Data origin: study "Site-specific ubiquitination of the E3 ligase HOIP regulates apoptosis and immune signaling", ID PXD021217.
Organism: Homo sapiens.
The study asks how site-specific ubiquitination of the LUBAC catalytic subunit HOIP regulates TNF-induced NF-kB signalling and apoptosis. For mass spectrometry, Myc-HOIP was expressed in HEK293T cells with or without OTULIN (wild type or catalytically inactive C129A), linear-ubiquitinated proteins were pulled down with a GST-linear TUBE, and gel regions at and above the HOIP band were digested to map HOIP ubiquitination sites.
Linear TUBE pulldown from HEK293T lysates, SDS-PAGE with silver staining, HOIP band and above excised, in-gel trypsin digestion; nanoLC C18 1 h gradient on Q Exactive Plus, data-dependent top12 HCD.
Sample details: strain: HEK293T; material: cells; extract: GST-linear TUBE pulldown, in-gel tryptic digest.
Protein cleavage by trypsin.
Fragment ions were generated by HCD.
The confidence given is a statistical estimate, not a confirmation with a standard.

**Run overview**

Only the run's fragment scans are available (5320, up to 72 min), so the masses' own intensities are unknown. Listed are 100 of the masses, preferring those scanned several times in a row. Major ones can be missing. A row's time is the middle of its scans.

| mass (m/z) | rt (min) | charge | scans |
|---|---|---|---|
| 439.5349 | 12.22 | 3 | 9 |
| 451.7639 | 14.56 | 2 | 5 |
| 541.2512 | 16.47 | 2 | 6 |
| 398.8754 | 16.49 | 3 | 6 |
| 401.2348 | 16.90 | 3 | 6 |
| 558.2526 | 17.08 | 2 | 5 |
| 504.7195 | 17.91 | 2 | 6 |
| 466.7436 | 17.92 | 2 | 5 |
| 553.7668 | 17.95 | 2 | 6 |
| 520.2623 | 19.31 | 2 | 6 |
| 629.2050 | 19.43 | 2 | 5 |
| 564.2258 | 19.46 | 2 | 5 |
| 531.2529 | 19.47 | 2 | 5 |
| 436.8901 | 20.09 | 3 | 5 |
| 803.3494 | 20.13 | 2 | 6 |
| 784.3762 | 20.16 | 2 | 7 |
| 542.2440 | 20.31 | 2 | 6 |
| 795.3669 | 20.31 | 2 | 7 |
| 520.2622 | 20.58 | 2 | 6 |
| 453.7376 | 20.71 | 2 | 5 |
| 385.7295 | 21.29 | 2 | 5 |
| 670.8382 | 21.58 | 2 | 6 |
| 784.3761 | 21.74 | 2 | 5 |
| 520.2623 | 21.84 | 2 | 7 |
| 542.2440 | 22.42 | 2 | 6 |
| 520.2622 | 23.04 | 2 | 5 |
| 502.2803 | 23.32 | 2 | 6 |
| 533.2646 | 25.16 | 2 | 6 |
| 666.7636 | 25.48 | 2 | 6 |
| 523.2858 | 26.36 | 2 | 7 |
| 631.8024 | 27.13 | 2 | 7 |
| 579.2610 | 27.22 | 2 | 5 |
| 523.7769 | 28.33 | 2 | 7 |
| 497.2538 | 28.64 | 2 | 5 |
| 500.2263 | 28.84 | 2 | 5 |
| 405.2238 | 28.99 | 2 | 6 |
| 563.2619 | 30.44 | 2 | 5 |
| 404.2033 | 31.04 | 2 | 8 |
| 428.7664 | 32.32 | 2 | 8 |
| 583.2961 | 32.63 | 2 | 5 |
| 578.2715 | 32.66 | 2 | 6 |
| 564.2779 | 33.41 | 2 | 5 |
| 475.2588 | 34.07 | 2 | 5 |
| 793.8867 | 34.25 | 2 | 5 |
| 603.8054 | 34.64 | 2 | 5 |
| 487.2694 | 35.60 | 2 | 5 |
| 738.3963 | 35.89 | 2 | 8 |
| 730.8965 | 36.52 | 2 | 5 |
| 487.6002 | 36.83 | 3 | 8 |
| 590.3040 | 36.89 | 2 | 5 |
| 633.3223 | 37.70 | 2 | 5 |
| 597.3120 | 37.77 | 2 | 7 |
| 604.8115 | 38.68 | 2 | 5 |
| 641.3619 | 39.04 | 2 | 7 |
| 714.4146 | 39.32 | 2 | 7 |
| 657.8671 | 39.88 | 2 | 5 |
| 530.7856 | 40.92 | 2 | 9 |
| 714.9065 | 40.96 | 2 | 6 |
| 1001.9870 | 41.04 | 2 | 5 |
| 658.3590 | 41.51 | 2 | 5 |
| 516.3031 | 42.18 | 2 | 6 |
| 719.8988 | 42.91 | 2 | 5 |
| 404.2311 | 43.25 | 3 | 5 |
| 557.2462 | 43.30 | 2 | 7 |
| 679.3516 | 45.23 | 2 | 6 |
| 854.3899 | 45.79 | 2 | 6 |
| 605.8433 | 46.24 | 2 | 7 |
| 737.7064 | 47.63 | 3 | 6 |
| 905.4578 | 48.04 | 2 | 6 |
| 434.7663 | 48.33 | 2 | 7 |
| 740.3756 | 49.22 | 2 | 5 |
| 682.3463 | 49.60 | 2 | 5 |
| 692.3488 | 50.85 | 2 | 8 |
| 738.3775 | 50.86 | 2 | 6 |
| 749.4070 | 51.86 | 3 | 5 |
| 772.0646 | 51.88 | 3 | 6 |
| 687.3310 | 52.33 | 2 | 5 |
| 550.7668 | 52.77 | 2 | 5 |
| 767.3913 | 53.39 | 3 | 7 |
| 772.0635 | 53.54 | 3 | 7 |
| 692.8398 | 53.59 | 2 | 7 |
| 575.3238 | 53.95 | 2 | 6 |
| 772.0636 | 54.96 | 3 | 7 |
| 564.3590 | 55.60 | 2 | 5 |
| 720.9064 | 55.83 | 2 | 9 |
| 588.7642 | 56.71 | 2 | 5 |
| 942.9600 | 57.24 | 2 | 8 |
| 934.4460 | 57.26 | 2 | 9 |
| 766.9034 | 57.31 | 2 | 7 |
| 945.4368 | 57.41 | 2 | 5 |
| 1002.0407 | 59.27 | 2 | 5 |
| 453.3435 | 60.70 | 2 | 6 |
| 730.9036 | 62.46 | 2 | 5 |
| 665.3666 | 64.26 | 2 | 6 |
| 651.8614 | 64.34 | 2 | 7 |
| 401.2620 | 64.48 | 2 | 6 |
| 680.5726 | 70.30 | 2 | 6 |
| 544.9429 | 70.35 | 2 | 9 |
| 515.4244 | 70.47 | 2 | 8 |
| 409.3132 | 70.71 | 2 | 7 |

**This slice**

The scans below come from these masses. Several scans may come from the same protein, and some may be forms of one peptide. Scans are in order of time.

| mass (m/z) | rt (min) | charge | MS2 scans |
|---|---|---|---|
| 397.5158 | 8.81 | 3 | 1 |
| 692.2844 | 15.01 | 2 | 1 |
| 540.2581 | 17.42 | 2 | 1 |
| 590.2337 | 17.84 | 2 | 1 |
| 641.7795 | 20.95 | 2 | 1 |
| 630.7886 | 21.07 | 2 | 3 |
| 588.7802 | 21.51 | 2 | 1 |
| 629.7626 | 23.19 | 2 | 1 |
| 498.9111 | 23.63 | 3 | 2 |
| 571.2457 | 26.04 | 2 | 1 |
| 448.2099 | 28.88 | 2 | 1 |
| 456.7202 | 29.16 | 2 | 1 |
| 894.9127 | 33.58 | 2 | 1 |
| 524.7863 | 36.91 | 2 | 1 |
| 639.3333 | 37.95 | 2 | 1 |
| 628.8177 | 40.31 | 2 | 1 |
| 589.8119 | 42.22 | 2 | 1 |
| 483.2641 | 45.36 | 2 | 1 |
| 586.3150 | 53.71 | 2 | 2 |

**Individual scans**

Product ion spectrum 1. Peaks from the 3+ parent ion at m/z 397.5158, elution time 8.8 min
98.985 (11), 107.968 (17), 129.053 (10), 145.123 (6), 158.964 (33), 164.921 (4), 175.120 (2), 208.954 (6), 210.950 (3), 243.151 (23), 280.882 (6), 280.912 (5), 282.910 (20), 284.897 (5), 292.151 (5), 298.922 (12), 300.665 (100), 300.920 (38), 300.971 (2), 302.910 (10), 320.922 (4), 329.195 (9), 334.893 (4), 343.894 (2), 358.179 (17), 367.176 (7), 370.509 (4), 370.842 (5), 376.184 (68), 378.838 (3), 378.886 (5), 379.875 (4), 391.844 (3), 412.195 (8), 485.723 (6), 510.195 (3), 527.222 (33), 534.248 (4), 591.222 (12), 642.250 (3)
Sequences that fit:
* RGM[Oxidation]DDDRGPR, probability 0.99
From: Eukaryotic translation initiation factor 3 subunit A (EIF3A, Q14152)
Annotation:
175.120  y1
243.151  y4 2+
292.151  y5-NH3 2+
300.665  y5 2+
329.195  y3
358.179  y6 2+
376.184  parent-CH4SO 3+
391.844  parent-NH3 3+
412.195  b4-CH4SO
527.222  b5-CH4SO
591.222  b5
642.250  b6-CH4SO

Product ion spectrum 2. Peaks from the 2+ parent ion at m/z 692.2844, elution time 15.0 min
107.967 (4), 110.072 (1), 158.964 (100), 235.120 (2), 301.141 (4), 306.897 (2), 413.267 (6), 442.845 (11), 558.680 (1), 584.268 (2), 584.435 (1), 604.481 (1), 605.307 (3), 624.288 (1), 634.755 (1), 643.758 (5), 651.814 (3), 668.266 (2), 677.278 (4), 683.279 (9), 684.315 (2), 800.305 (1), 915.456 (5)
Sequences that fit: no peptide assigned

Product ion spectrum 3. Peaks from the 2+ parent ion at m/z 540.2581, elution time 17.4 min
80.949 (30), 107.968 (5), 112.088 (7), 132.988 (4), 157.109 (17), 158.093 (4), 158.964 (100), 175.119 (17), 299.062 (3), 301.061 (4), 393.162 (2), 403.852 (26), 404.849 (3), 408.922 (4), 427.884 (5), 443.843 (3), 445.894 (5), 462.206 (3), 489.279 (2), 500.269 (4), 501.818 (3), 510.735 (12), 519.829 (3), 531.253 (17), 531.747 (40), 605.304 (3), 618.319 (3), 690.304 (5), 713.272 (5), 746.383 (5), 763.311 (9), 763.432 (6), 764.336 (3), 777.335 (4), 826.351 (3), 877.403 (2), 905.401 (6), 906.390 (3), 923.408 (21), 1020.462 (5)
Sequences that fit:
* RPISSC[+45.9877]SQR, probability 0.90
From: Keratinocyte proline-rich protein (KPRP, Q5T749) (or a close relative), a common contaminant
Annotation:
112.088  imm R-NH3
157.109  y1-H2O
158.093  y1-NH3
175.119  y1
462.206  y8 2+
531.253  parent-H2O 2+
531.747  parent-NH3 2+
690.304  b6
713.272  y6
777.335  b7
826.351  y7
877.403  a8
905.401  b8
906.390  y8-NH3
923.408  y8

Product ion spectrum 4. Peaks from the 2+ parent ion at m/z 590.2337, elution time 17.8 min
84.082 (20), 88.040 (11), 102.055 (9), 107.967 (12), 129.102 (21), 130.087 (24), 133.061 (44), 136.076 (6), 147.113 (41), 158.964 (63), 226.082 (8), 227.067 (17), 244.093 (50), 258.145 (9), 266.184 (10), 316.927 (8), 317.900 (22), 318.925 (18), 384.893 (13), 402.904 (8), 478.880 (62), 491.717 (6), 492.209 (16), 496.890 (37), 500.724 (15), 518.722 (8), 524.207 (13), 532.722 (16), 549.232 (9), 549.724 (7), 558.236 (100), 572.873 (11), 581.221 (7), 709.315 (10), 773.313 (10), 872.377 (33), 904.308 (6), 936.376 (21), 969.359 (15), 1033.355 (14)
Sequences that fit:
* DQYEQM[Oxidation]AEK plus a sodium ion in place of a proton (+21.982 Da), site not determined, probability 0.90
From: Keratin, type I cytoskeletal 16 (KRT16, P08779) (or a close relative), a common contaminant
Annotation:
84.082  imm K-NH3
88.040  a1
102.055  imm E
129.102  y1-H2O
130.087  y1-NH3
136.076  imm Y
147.113  y1
226.082  b2-H2O
227.067  b2-NH3
244.093  b2
258.145  y2-H2O
500.724  y8-CH4SO 2+
524.207  y8-NH3 2+
532.722  y8 2+
558.236  parent-CH4SO 2+
709.315  y6-CH4SO
773.313  y6
872.377  y7-CH4SO
904.308  b7
936.376  y7
969.359  b8-CH4SO
1033.355  b8

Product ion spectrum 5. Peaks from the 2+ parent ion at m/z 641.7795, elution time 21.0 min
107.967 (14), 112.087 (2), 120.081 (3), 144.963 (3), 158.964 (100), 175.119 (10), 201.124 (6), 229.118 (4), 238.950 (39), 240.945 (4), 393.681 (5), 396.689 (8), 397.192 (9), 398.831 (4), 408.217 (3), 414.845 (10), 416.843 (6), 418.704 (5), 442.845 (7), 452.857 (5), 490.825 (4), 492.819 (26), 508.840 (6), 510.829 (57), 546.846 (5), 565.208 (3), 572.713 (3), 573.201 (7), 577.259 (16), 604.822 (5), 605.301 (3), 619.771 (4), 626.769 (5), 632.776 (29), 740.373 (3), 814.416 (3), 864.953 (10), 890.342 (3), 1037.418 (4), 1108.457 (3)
Sequences that fit: no reliable match

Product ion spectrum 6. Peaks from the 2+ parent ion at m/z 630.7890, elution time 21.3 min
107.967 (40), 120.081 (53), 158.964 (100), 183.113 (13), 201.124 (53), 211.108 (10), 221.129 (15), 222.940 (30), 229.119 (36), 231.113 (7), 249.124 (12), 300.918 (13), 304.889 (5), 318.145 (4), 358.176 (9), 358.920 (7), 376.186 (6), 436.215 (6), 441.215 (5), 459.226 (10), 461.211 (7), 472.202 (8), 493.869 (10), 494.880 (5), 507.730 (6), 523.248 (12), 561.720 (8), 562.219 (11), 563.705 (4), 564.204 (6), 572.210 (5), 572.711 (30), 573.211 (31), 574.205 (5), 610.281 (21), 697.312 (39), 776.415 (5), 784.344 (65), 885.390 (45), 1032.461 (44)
Sequences that fit:
* EVFTSSSSSSSR, probability 0.99
From: Keratin, type I cytoskeletal 16 (KRT16, P08779) (or a close relative), a common contaminant
Annotation:
120.081  imm F
201.124  a2
211.108  b2-H2O
221.129  internal-FT-CO
229.119  b2
231.113  internal-FT-H2O
249.124  internal-FT
358.176  b3-H2O
376.186  b3
436.215  y4
459.226  b4-H2O
507.730  y10-H2O 2+
523.248  y5
610.281  y6
697.312  y7
784.344  y8
885.390  y9
1032.461  y10

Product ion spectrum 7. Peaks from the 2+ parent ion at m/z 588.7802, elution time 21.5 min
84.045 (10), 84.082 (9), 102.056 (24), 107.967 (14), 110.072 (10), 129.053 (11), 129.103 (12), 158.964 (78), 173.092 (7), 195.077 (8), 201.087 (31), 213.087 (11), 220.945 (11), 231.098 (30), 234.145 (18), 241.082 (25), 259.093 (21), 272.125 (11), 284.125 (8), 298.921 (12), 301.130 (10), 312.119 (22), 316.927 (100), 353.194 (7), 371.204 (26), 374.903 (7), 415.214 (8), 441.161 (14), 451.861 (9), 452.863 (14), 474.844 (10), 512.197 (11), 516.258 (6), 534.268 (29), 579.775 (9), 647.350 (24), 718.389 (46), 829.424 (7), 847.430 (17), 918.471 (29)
Sequences that fit:
* EEAEALYHSK, probability 0.99
From: Keratin, type II cytoskeletal 2 epidermal (KRT2, P35908) (or a close relative), a common contaminant
Annotation:
84.045  imm E-H2O
84.082  imm K-NH3
102.056  a1
110.072  imm H
129.103  y1-H2O
173.092  internal-EA-CO
201.087  internal-EA
231.098  a2
234.145  y2
241.082  b2-H2O
259.093  b2
272.125  internal-AEA
301.130  internal-YH
312.119  b3-H2O
353.194  y3-H2O
371.204  y3
415.214  y7-H2O 2+
441.161  b4-H2O
512.197  b5-H2O
516.258  y4-H2O
534.268  y4
579.775  parent-H2O 2+
647.350  y5
718.389  y6
829.424  y7-H2O
847.430  y7
918.471  y8

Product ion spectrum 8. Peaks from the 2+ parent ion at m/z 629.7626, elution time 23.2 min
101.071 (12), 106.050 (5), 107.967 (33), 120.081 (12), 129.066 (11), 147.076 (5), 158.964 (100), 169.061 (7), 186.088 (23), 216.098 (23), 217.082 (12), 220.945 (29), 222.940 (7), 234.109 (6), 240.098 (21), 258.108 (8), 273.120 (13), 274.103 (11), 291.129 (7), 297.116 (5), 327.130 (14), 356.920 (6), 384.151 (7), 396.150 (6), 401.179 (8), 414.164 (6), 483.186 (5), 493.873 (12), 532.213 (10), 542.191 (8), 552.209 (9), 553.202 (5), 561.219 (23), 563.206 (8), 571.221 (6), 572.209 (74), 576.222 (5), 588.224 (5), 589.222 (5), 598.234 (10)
Sequences that fit:
* EQSSSSFSQGQS, probability 0.90
From: Keratin, type I cytoskeletal 16 (KRT16, P08779) (or a close relative), a common contaminant
Annotation:
101.071  imm Q
106.050  y1
120.081  imm F
216.098  y2-H2O
217.082  y2-NH3
234.109  y2
240.098  b2-H2O
258.108  b2
273.120  y3-H2O
274.103  y3-NH3
291.129  y3
327.130  b3-H2O
401.179  y4-H2O
414.164  b4-H2O
588.224  b6-H2O

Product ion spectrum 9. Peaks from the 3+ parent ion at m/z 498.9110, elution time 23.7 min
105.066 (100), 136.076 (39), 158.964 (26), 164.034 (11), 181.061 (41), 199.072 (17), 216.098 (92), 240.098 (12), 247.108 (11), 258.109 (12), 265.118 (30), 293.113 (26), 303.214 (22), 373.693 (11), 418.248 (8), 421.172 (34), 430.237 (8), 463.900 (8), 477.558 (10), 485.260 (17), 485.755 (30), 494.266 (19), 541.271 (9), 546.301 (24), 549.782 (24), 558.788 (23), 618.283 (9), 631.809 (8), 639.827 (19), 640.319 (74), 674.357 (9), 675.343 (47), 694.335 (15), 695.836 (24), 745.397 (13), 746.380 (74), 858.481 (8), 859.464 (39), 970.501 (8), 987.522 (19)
Sequences that fit: none found

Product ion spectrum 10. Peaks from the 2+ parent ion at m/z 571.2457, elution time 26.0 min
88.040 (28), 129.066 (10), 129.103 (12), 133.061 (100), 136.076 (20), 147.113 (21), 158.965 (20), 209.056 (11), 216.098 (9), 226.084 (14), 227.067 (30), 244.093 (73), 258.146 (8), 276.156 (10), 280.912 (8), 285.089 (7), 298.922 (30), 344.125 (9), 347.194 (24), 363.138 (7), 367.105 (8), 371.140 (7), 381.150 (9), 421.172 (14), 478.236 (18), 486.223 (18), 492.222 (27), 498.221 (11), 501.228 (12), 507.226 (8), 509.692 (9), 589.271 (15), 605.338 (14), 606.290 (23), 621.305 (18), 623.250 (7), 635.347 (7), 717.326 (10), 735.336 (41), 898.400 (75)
Compared with scan 4, this peptide measures about 37.98 Da lighter. Recurring here: scan 4's b2 and y1. Shifted by that mass: that scan's y6 to 735.336, y7 to 898.400.
Sequences that fit:
* DQYEQMAEK, probability 0.99
From: Keratin, type I cytoskeletal 16 (KRT16, P08779) (or a close relative), a common contaminant
Annotation:
88.040  a1
129.103  y1-H2O
136.076  imm Y
147.113  y1
216.098  a2
226.084  b2-H2O
227.067  b2-NH3
244.093  b2
258.146  y2-H2O
276.156  y2
347.194  y3
421.172  internal-QYE
478.236  y4
589.271  y5-NH3
606.290  y5
717.326  y6-H2O
735.336  y6
898.400  y7

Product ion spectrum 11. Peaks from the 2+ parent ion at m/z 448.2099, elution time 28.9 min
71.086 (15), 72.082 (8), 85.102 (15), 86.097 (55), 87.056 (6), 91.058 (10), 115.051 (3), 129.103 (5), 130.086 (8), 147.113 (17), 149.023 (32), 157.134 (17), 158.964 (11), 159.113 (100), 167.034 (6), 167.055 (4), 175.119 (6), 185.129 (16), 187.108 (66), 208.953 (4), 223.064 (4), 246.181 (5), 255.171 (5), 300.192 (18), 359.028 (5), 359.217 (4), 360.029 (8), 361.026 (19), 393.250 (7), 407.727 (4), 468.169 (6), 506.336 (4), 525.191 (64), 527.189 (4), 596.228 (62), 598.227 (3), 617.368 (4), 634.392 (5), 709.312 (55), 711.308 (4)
Sequences that fit:
* SVLAGGSC[+45.9877]R, probability 0.85
From: Keratin, type I cytoskeletal 16 (KRT16, P08779) (or a close relative), a common contaminant
Annotation:
72.082  imm V
86.097  imm L/I
87.056  internal-GG-CO
115.051  internal-GG
157.134  internal-LA-CO
159.113  a2
175.119  y1
185.129  internal-LA
187.108  b2
300.192  b3
468.169  y4
525.191  y5
596.228  y6
709.312  y7

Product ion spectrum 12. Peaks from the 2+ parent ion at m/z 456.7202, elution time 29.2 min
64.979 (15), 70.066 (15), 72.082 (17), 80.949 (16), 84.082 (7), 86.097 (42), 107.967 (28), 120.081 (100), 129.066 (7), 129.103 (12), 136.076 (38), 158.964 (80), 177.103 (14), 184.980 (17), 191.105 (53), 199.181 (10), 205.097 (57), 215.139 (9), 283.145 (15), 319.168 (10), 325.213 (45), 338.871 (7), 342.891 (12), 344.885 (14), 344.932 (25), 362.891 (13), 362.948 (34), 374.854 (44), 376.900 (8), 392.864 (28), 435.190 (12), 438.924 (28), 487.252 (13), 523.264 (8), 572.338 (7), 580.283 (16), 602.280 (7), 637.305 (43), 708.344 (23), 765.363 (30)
Sequences that fit:
* KM[Oxidation]NGYQR, probability 0.90
From: Coiled-coil domain-containing protein 146 (CCDC146, Q8IYE0)
Annotation:
84.082  imm K-NH3
136.076  imm Y
523.264  y4
637.305  y5

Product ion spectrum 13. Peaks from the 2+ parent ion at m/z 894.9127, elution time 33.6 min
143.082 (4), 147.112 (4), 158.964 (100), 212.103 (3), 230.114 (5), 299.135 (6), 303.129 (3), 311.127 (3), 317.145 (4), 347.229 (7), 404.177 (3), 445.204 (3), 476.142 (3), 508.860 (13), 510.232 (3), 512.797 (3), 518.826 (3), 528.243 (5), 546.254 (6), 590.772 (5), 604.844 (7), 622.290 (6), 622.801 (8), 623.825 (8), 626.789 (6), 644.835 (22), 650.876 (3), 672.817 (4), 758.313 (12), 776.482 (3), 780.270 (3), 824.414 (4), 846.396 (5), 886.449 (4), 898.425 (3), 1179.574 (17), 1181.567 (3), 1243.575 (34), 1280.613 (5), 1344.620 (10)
Sequences that fit:
* AASSQTPTM[+15.9949]C[+45.9877]TTTVTVK, probability 0.90
From: Desmocollin-1 (DSC1, Q08554), a common contaminant
Annotation:
143.082  b2
147.112  y1
212.103  b3-H2O
230.114  b3
299.135  b4-H2O
303.129  internal-SSQ
317.145  b4
347.229  y3
404.177  internal-SSQT
445.204  b5
528.243  b6-H2O
546.254  b6
622.290  y11 2+
672.817  y12 2+
1179.574  y11-CH4SO
1243.575  y11
1344.620  y12

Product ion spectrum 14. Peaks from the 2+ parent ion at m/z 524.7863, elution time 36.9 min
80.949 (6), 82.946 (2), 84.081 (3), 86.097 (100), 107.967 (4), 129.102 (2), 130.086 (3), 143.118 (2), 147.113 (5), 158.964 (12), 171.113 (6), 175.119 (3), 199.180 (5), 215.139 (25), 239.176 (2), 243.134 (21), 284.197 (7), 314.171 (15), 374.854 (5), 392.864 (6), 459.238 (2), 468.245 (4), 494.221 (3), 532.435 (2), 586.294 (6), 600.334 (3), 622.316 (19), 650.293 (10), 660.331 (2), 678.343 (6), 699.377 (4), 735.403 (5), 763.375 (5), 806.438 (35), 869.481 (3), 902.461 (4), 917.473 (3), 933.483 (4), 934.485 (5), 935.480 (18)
Sequences that fit: unknown

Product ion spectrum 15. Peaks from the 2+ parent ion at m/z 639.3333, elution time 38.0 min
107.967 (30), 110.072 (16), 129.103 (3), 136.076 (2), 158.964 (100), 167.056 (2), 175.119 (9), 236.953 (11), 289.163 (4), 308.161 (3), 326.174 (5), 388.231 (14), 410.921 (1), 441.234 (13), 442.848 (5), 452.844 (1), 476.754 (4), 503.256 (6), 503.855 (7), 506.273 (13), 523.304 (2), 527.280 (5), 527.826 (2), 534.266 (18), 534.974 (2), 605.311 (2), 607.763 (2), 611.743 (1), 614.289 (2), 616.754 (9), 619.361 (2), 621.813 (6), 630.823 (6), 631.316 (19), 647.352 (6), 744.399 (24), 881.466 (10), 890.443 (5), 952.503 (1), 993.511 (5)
Sequences that fit:
* [Gln->pyro-Glu]-QLTAHLQDVNR, probability 0.99
From: Dynactin subunit 1 (DCTN1, Q14203)
Annotation:
110.072  imm H
175.119  y1
289.163  y2
308.161  b3-H2O
326.174  b3
388.231  y3
441.234  y7 2+
476.754  y8 2+
503.256  y4
506.273  a5
527.280  y9 2+
534.266  b5
614.289  y5-NH3
619.361  a6
630.823  parent-NH3 2+
631.316  y5
647.352  b6
744.399  y6
881.466  y7
890.443  b8
952.503  y8

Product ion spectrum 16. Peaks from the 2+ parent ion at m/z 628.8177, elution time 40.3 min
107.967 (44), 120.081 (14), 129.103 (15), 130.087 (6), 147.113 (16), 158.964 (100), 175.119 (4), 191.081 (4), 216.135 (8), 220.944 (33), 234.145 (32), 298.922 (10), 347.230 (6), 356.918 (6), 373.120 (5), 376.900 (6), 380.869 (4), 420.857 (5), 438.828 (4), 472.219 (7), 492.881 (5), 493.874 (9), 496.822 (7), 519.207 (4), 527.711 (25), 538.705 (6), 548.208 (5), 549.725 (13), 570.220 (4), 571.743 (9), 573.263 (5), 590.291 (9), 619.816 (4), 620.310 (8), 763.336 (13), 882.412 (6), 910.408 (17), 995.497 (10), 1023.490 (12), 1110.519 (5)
Sequences that fit:
* RDAETW[Trp->Kynurenin]FLSK, probability 0.90
From: Keratin, type I cytoskeletal 16 (KRT16, P08779) (or a close relative), a common contaminant
Annotation:
120.081  imm F
129.103  y1-H2O
130.087  y1-NH3
147.113  y1
216.135  y2-H2O
234.145  y2
347.230  y3
472.219  b4
573.263  b5
619.816  parent-H2O 2+
620.310  parent-NH3 2+
763.336  b6
882.412  a7
910.408  b7
995.497  a8
1023.490  b8
1110.519  b9

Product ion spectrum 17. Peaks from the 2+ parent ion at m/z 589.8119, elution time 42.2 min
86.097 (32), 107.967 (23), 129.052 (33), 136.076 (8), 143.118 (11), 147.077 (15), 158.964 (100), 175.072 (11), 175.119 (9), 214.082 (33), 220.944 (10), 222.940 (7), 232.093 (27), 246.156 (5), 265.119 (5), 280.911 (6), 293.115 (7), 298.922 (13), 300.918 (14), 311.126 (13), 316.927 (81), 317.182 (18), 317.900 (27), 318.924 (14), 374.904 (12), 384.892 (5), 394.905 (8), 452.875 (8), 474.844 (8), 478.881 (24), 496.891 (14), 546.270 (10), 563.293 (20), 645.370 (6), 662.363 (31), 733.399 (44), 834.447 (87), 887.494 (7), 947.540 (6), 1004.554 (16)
Sequences that fit:
* SSGLTAVW[Dioxidation]VAR, probability 0.90
From: Coatomer subunit alpha (COPA, P53621)
Annotation:
86.097  imm L/I
147.077  a2
175.072  b2
175.119  y1
214.082  b3-H2O
232.093  b3
246.156  y2
546.270  y4-NH3
563.293  y4
662.363  y5
733.399  y6
834.447  y7
947.540  y8
1004.554  y9

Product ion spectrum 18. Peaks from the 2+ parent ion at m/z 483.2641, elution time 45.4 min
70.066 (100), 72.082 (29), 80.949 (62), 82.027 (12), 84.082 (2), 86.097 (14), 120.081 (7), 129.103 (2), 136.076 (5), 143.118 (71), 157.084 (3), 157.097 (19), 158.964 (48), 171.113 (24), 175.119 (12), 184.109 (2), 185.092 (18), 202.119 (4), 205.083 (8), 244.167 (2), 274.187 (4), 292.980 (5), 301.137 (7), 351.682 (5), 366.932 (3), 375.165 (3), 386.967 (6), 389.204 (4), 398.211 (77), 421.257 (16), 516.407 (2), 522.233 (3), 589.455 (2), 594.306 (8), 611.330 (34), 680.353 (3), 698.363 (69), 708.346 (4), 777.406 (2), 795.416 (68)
Sequences that fit:
* AVPSW[Trp->Kynurenin]FVR, probability 0.90
From: Isoleucine--tRNA ligase, cytoplasmic (IARS1, P41252)
Annotation:
70.066  imm P
72.082  imm V
120.081  imm F
143.118  a2
157.097  internal-PS-CO
171.113  b2
175.119  y1
185.092  internal-PS
274.187  y2
375.165  internal-PSW[Trp->Kynurenin]
389.204  y6-H2O 2+
398.211  y6 2+
421.257  y3
522.233  internal-PSW[Trp->Kynurenin]F
594.306  y4-NH3
611.330  y4
680.353  y5-H2O
698.363  y5
777.406  y6-H2O
795.416  y6

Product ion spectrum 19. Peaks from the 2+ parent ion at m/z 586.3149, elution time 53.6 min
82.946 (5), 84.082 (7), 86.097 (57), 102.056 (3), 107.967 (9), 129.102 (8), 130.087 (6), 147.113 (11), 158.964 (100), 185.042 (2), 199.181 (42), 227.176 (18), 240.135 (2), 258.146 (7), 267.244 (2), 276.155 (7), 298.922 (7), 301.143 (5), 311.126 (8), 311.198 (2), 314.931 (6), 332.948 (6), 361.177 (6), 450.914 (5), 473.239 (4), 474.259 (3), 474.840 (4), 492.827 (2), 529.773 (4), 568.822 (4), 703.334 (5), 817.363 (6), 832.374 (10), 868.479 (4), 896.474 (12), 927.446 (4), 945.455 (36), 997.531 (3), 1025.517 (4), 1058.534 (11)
Sequences that fit:
* LLLEYLEEK + a sodium ion in place of a proton (+21.982 Da) (site open), probability 0.90
From: Glutathione S-transferase class-mu 26 kDa isozyme (P08515, Schistosoma japonicum)
Annotation:
84.082  imm K-NH3
86.097  imm L/I
102.056  imm E
129.102  y1-H2O
130.087  y1-NH3
147.113  y1
199.181  a2
227.176  b2
258.146  y2-H2O
276.155  y2
529.773  y8 2+
703.334  y5
832.374  y6
868.479  a7
896.474  b7
927.446  y7-H2O
945.455  y7
1025.517  b8
1058.534  y8

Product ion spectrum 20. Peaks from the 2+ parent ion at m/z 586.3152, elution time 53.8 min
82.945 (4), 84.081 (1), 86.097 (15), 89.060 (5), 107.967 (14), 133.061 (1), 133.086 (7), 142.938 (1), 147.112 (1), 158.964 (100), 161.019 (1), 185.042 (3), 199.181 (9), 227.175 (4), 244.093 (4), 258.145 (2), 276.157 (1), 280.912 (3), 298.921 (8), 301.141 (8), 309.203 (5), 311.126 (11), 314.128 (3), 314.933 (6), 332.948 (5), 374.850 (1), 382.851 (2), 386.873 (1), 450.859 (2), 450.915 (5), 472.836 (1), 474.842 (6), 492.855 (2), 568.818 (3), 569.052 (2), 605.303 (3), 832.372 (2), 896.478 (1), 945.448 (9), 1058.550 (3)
The same precursor as scan 19 and at about the same time. A modification may sit on another residue here, which would move the fragments between the two sites. The peaks in common include scan 19's b2, b7, y1, y2, y6, y7 and y8.
Sequences that fit:
* LLLEYLEEK, carrying a sodium ion in place of a proton (+21.982 Da) at an undetermined site, probability 0.75
From: Glutathione S-transferase class-mu 26 kDa isozyme (P08515, Schistosoma japonicum), if the peptide is right
Annotation:
84.081  imm K-NH3
86.097  imm L/I
147.112  y1
199.181  a2
227.175  b2
258.145  y2-H2O
276.157  y2
832.372  y6
896.478  b7
945.448  y7
1058.550  y8

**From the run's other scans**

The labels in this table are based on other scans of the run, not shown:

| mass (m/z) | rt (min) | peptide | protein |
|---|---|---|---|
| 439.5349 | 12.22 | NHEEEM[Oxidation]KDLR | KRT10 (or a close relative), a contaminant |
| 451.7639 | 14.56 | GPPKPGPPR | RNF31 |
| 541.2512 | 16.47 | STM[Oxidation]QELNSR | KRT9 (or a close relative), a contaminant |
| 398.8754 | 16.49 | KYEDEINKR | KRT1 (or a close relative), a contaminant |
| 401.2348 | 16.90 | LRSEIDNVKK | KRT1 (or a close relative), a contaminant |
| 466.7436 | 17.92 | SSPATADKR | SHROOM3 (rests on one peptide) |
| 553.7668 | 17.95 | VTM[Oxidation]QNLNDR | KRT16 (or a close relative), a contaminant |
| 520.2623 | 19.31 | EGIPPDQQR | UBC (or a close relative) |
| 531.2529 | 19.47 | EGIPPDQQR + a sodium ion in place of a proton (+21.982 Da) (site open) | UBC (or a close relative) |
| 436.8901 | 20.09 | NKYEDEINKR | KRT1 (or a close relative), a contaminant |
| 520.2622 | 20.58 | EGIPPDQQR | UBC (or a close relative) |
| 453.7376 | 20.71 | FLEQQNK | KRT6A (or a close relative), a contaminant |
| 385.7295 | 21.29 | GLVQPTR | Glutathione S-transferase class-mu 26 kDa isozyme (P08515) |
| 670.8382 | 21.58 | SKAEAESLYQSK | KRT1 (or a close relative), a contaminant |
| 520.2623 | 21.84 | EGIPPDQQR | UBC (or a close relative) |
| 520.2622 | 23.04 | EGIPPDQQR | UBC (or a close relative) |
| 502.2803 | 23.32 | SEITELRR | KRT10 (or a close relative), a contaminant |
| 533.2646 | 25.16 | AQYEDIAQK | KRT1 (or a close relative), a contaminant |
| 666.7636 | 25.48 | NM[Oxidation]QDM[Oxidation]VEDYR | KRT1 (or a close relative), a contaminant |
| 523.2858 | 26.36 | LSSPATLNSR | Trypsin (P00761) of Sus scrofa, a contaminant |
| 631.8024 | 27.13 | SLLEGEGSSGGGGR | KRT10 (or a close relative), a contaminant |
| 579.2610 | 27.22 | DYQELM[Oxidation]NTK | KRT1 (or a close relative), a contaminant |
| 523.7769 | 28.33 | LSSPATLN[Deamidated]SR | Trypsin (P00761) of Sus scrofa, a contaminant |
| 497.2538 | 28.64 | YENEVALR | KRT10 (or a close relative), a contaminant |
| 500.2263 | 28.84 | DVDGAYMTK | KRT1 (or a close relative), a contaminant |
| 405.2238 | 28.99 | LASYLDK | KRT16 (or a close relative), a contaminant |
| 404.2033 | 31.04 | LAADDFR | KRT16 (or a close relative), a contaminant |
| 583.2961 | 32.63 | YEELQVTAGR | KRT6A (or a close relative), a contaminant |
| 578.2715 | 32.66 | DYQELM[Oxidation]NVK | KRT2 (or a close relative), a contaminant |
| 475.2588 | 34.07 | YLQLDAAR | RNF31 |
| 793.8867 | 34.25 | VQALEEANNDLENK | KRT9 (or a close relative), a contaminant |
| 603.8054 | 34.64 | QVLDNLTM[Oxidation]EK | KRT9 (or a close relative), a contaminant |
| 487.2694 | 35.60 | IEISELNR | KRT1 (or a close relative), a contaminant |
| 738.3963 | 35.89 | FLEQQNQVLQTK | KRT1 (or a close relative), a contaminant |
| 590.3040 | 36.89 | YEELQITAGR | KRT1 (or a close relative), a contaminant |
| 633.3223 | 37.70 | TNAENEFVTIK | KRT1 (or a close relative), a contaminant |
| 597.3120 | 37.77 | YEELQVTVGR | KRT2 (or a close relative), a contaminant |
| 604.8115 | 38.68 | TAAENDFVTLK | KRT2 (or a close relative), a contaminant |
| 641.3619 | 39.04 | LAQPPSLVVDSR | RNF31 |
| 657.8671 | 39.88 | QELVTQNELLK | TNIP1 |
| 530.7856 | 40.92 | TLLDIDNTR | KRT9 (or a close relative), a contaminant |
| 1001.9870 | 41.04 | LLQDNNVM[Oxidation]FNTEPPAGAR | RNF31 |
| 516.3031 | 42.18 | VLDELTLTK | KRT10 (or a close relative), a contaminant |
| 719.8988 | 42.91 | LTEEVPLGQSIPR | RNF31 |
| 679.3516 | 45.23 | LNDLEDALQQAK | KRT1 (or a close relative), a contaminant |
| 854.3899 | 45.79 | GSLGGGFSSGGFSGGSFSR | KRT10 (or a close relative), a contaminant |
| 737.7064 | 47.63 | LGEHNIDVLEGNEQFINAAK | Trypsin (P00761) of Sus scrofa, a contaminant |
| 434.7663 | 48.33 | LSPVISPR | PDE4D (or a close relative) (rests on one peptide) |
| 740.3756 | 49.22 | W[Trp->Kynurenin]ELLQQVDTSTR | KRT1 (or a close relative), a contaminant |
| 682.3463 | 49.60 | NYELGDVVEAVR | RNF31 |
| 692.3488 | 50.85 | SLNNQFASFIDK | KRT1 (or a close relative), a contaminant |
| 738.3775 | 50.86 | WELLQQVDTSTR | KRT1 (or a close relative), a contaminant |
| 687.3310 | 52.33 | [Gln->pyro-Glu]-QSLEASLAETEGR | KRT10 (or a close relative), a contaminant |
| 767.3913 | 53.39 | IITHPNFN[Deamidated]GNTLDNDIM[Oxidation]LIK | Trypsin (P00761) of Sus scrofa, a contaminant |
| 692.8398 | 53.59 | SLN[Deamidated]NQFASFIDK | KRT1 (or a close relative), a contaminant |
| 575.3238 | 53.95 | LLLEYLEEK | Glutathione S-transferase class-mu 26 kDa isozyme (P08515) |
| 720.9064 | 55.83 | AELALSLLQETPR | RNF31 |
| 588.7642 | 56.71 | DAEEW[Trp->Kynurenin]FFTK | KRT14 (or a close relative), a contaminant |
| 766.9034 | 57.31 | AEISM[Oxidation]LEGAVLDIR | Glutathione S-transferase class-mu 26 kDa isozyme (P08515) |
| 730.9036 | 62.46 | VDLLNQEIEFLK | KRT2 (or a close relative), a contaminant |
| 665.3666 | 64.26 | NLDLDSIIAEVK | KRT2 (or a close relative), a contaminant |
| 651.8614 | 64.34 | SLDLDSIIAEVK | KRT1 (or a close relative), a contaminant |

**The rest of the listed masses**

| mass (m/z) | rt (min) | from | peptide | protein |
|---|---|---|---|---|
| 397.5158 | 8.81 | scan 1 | RGM[Oxidation]DDDRGPR | EIF3A |
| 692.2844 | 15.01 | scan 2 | not assigned | - |
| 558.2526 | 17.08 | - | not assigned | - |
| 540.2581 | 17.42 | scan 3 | RPISSC[+45.9877]SQR | KPRP (or a close relative), a contaminant |
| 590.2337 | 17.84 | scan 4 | DQYEQM[Oxidation]AEK plus a sodium ion in place of a proton (+21.982 Da), site not determined | KRT16 (or a close relative), a contaminant |
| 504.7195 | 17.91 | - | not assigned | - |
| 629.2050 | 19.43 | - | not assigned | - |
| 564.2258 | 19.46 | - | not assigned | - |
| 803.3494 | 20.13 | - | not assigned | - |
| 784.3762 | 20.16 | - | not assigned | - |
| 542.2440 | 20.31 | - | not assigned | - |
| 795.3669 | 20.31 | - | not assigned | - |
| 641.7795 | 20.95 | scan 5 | not assigned | - |
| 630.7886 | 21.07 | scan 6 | EVFTSSSSSSSR | KRT16 (or a close relative), a contaminant |
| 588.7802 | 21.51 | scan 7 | EEAEALYHSK | KRT2 (or a close relative), a contaminant |
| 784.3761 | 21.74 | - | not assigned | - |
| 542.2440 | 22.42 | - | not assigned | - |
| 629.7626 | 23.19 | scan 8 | EQSSSSFSQGQS | KRT16 (or a close relative), a contaminant |
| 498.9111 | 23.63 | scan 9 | not assigned | - |
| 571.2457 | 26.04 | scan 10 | DQYEQMAEK | KRT16 (or a close relative), a contaminant |
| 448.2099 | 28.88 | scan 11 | SVLAGGSC[+45.9877]R | KRT16 (or a close relative), a contaminant |
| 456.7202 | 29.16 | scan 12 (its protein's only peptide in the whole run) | KM[Oxidation]NGYQR | CCDC146 (rests on one peptide) |
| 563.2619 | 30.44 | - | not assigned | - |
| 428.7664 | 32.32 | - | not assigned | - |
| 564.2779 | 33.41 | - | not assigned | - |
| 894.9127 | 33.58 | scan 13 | AASSQTPTM[+15.9949]C[+45.9877]TTTVTVK | DSC1, a contaminant |
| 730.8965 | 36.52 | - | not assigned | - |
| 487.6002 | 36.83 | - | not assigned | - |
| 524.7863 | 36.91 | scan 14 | not assigned | - |
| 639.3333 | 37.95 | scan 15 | [Gln->pyro-Glu]-QLTAHLQDVNR | DCTN1 |
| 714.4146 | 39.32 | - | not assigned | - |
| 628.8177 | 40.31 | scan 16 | RDAETW[Trp->Kynurenin]FLSK | KRT16 (or a close relative), a contaminant |
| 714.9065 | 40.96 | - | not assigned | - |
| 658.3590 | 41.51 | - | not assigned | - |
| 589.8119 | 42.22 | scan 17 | SSGLTAVW[Dioxidation]VAR | COPA |
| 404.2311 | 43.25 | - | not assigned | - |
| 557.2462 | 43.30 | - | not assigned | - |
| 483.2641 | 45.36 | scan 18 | AVPSW[Trp->Kynurenin]FVR | IARS1 |
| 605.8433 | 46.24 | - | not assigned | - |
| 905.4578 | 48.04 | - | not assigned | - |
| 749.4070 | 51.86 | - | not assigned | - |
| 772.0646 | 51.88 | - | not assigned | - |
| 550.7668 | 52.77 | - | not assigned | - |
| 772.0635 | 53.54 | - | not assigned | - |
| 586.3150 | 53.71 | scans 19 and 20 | LLLEYLEEK and a sodium ion in place of a proton (+21.982 Da), position not fixed by the fragments | Glutathione S-transferase class-mu 26 kDa isozyme (P08515) |
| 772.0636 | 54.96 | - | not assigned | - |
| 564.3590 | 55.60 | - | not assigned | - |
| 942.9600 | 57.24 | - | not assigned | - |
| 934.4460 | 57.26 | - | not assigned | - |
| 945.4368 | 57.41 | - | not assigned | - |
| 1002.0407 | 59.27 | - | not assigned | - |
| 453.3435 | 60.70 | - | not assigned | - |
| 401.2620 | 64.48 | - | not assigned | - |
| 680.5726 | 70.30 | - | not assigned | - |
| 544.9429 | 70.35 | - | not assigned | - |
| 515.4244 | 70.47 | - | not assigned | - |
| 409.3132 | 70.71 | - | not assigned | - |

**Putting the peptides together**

- Scans 4, 6, 8, 10, 11 and 16: 5 peptides of Keratin, type I cytoskeletal 16 (KRT16, P08779), a common contaminant. These scans cover residues 33-41, 291-299, 302-311, 442-453 and 461-472 of its 473 residues. 1 of the peptides could also come from a close relative.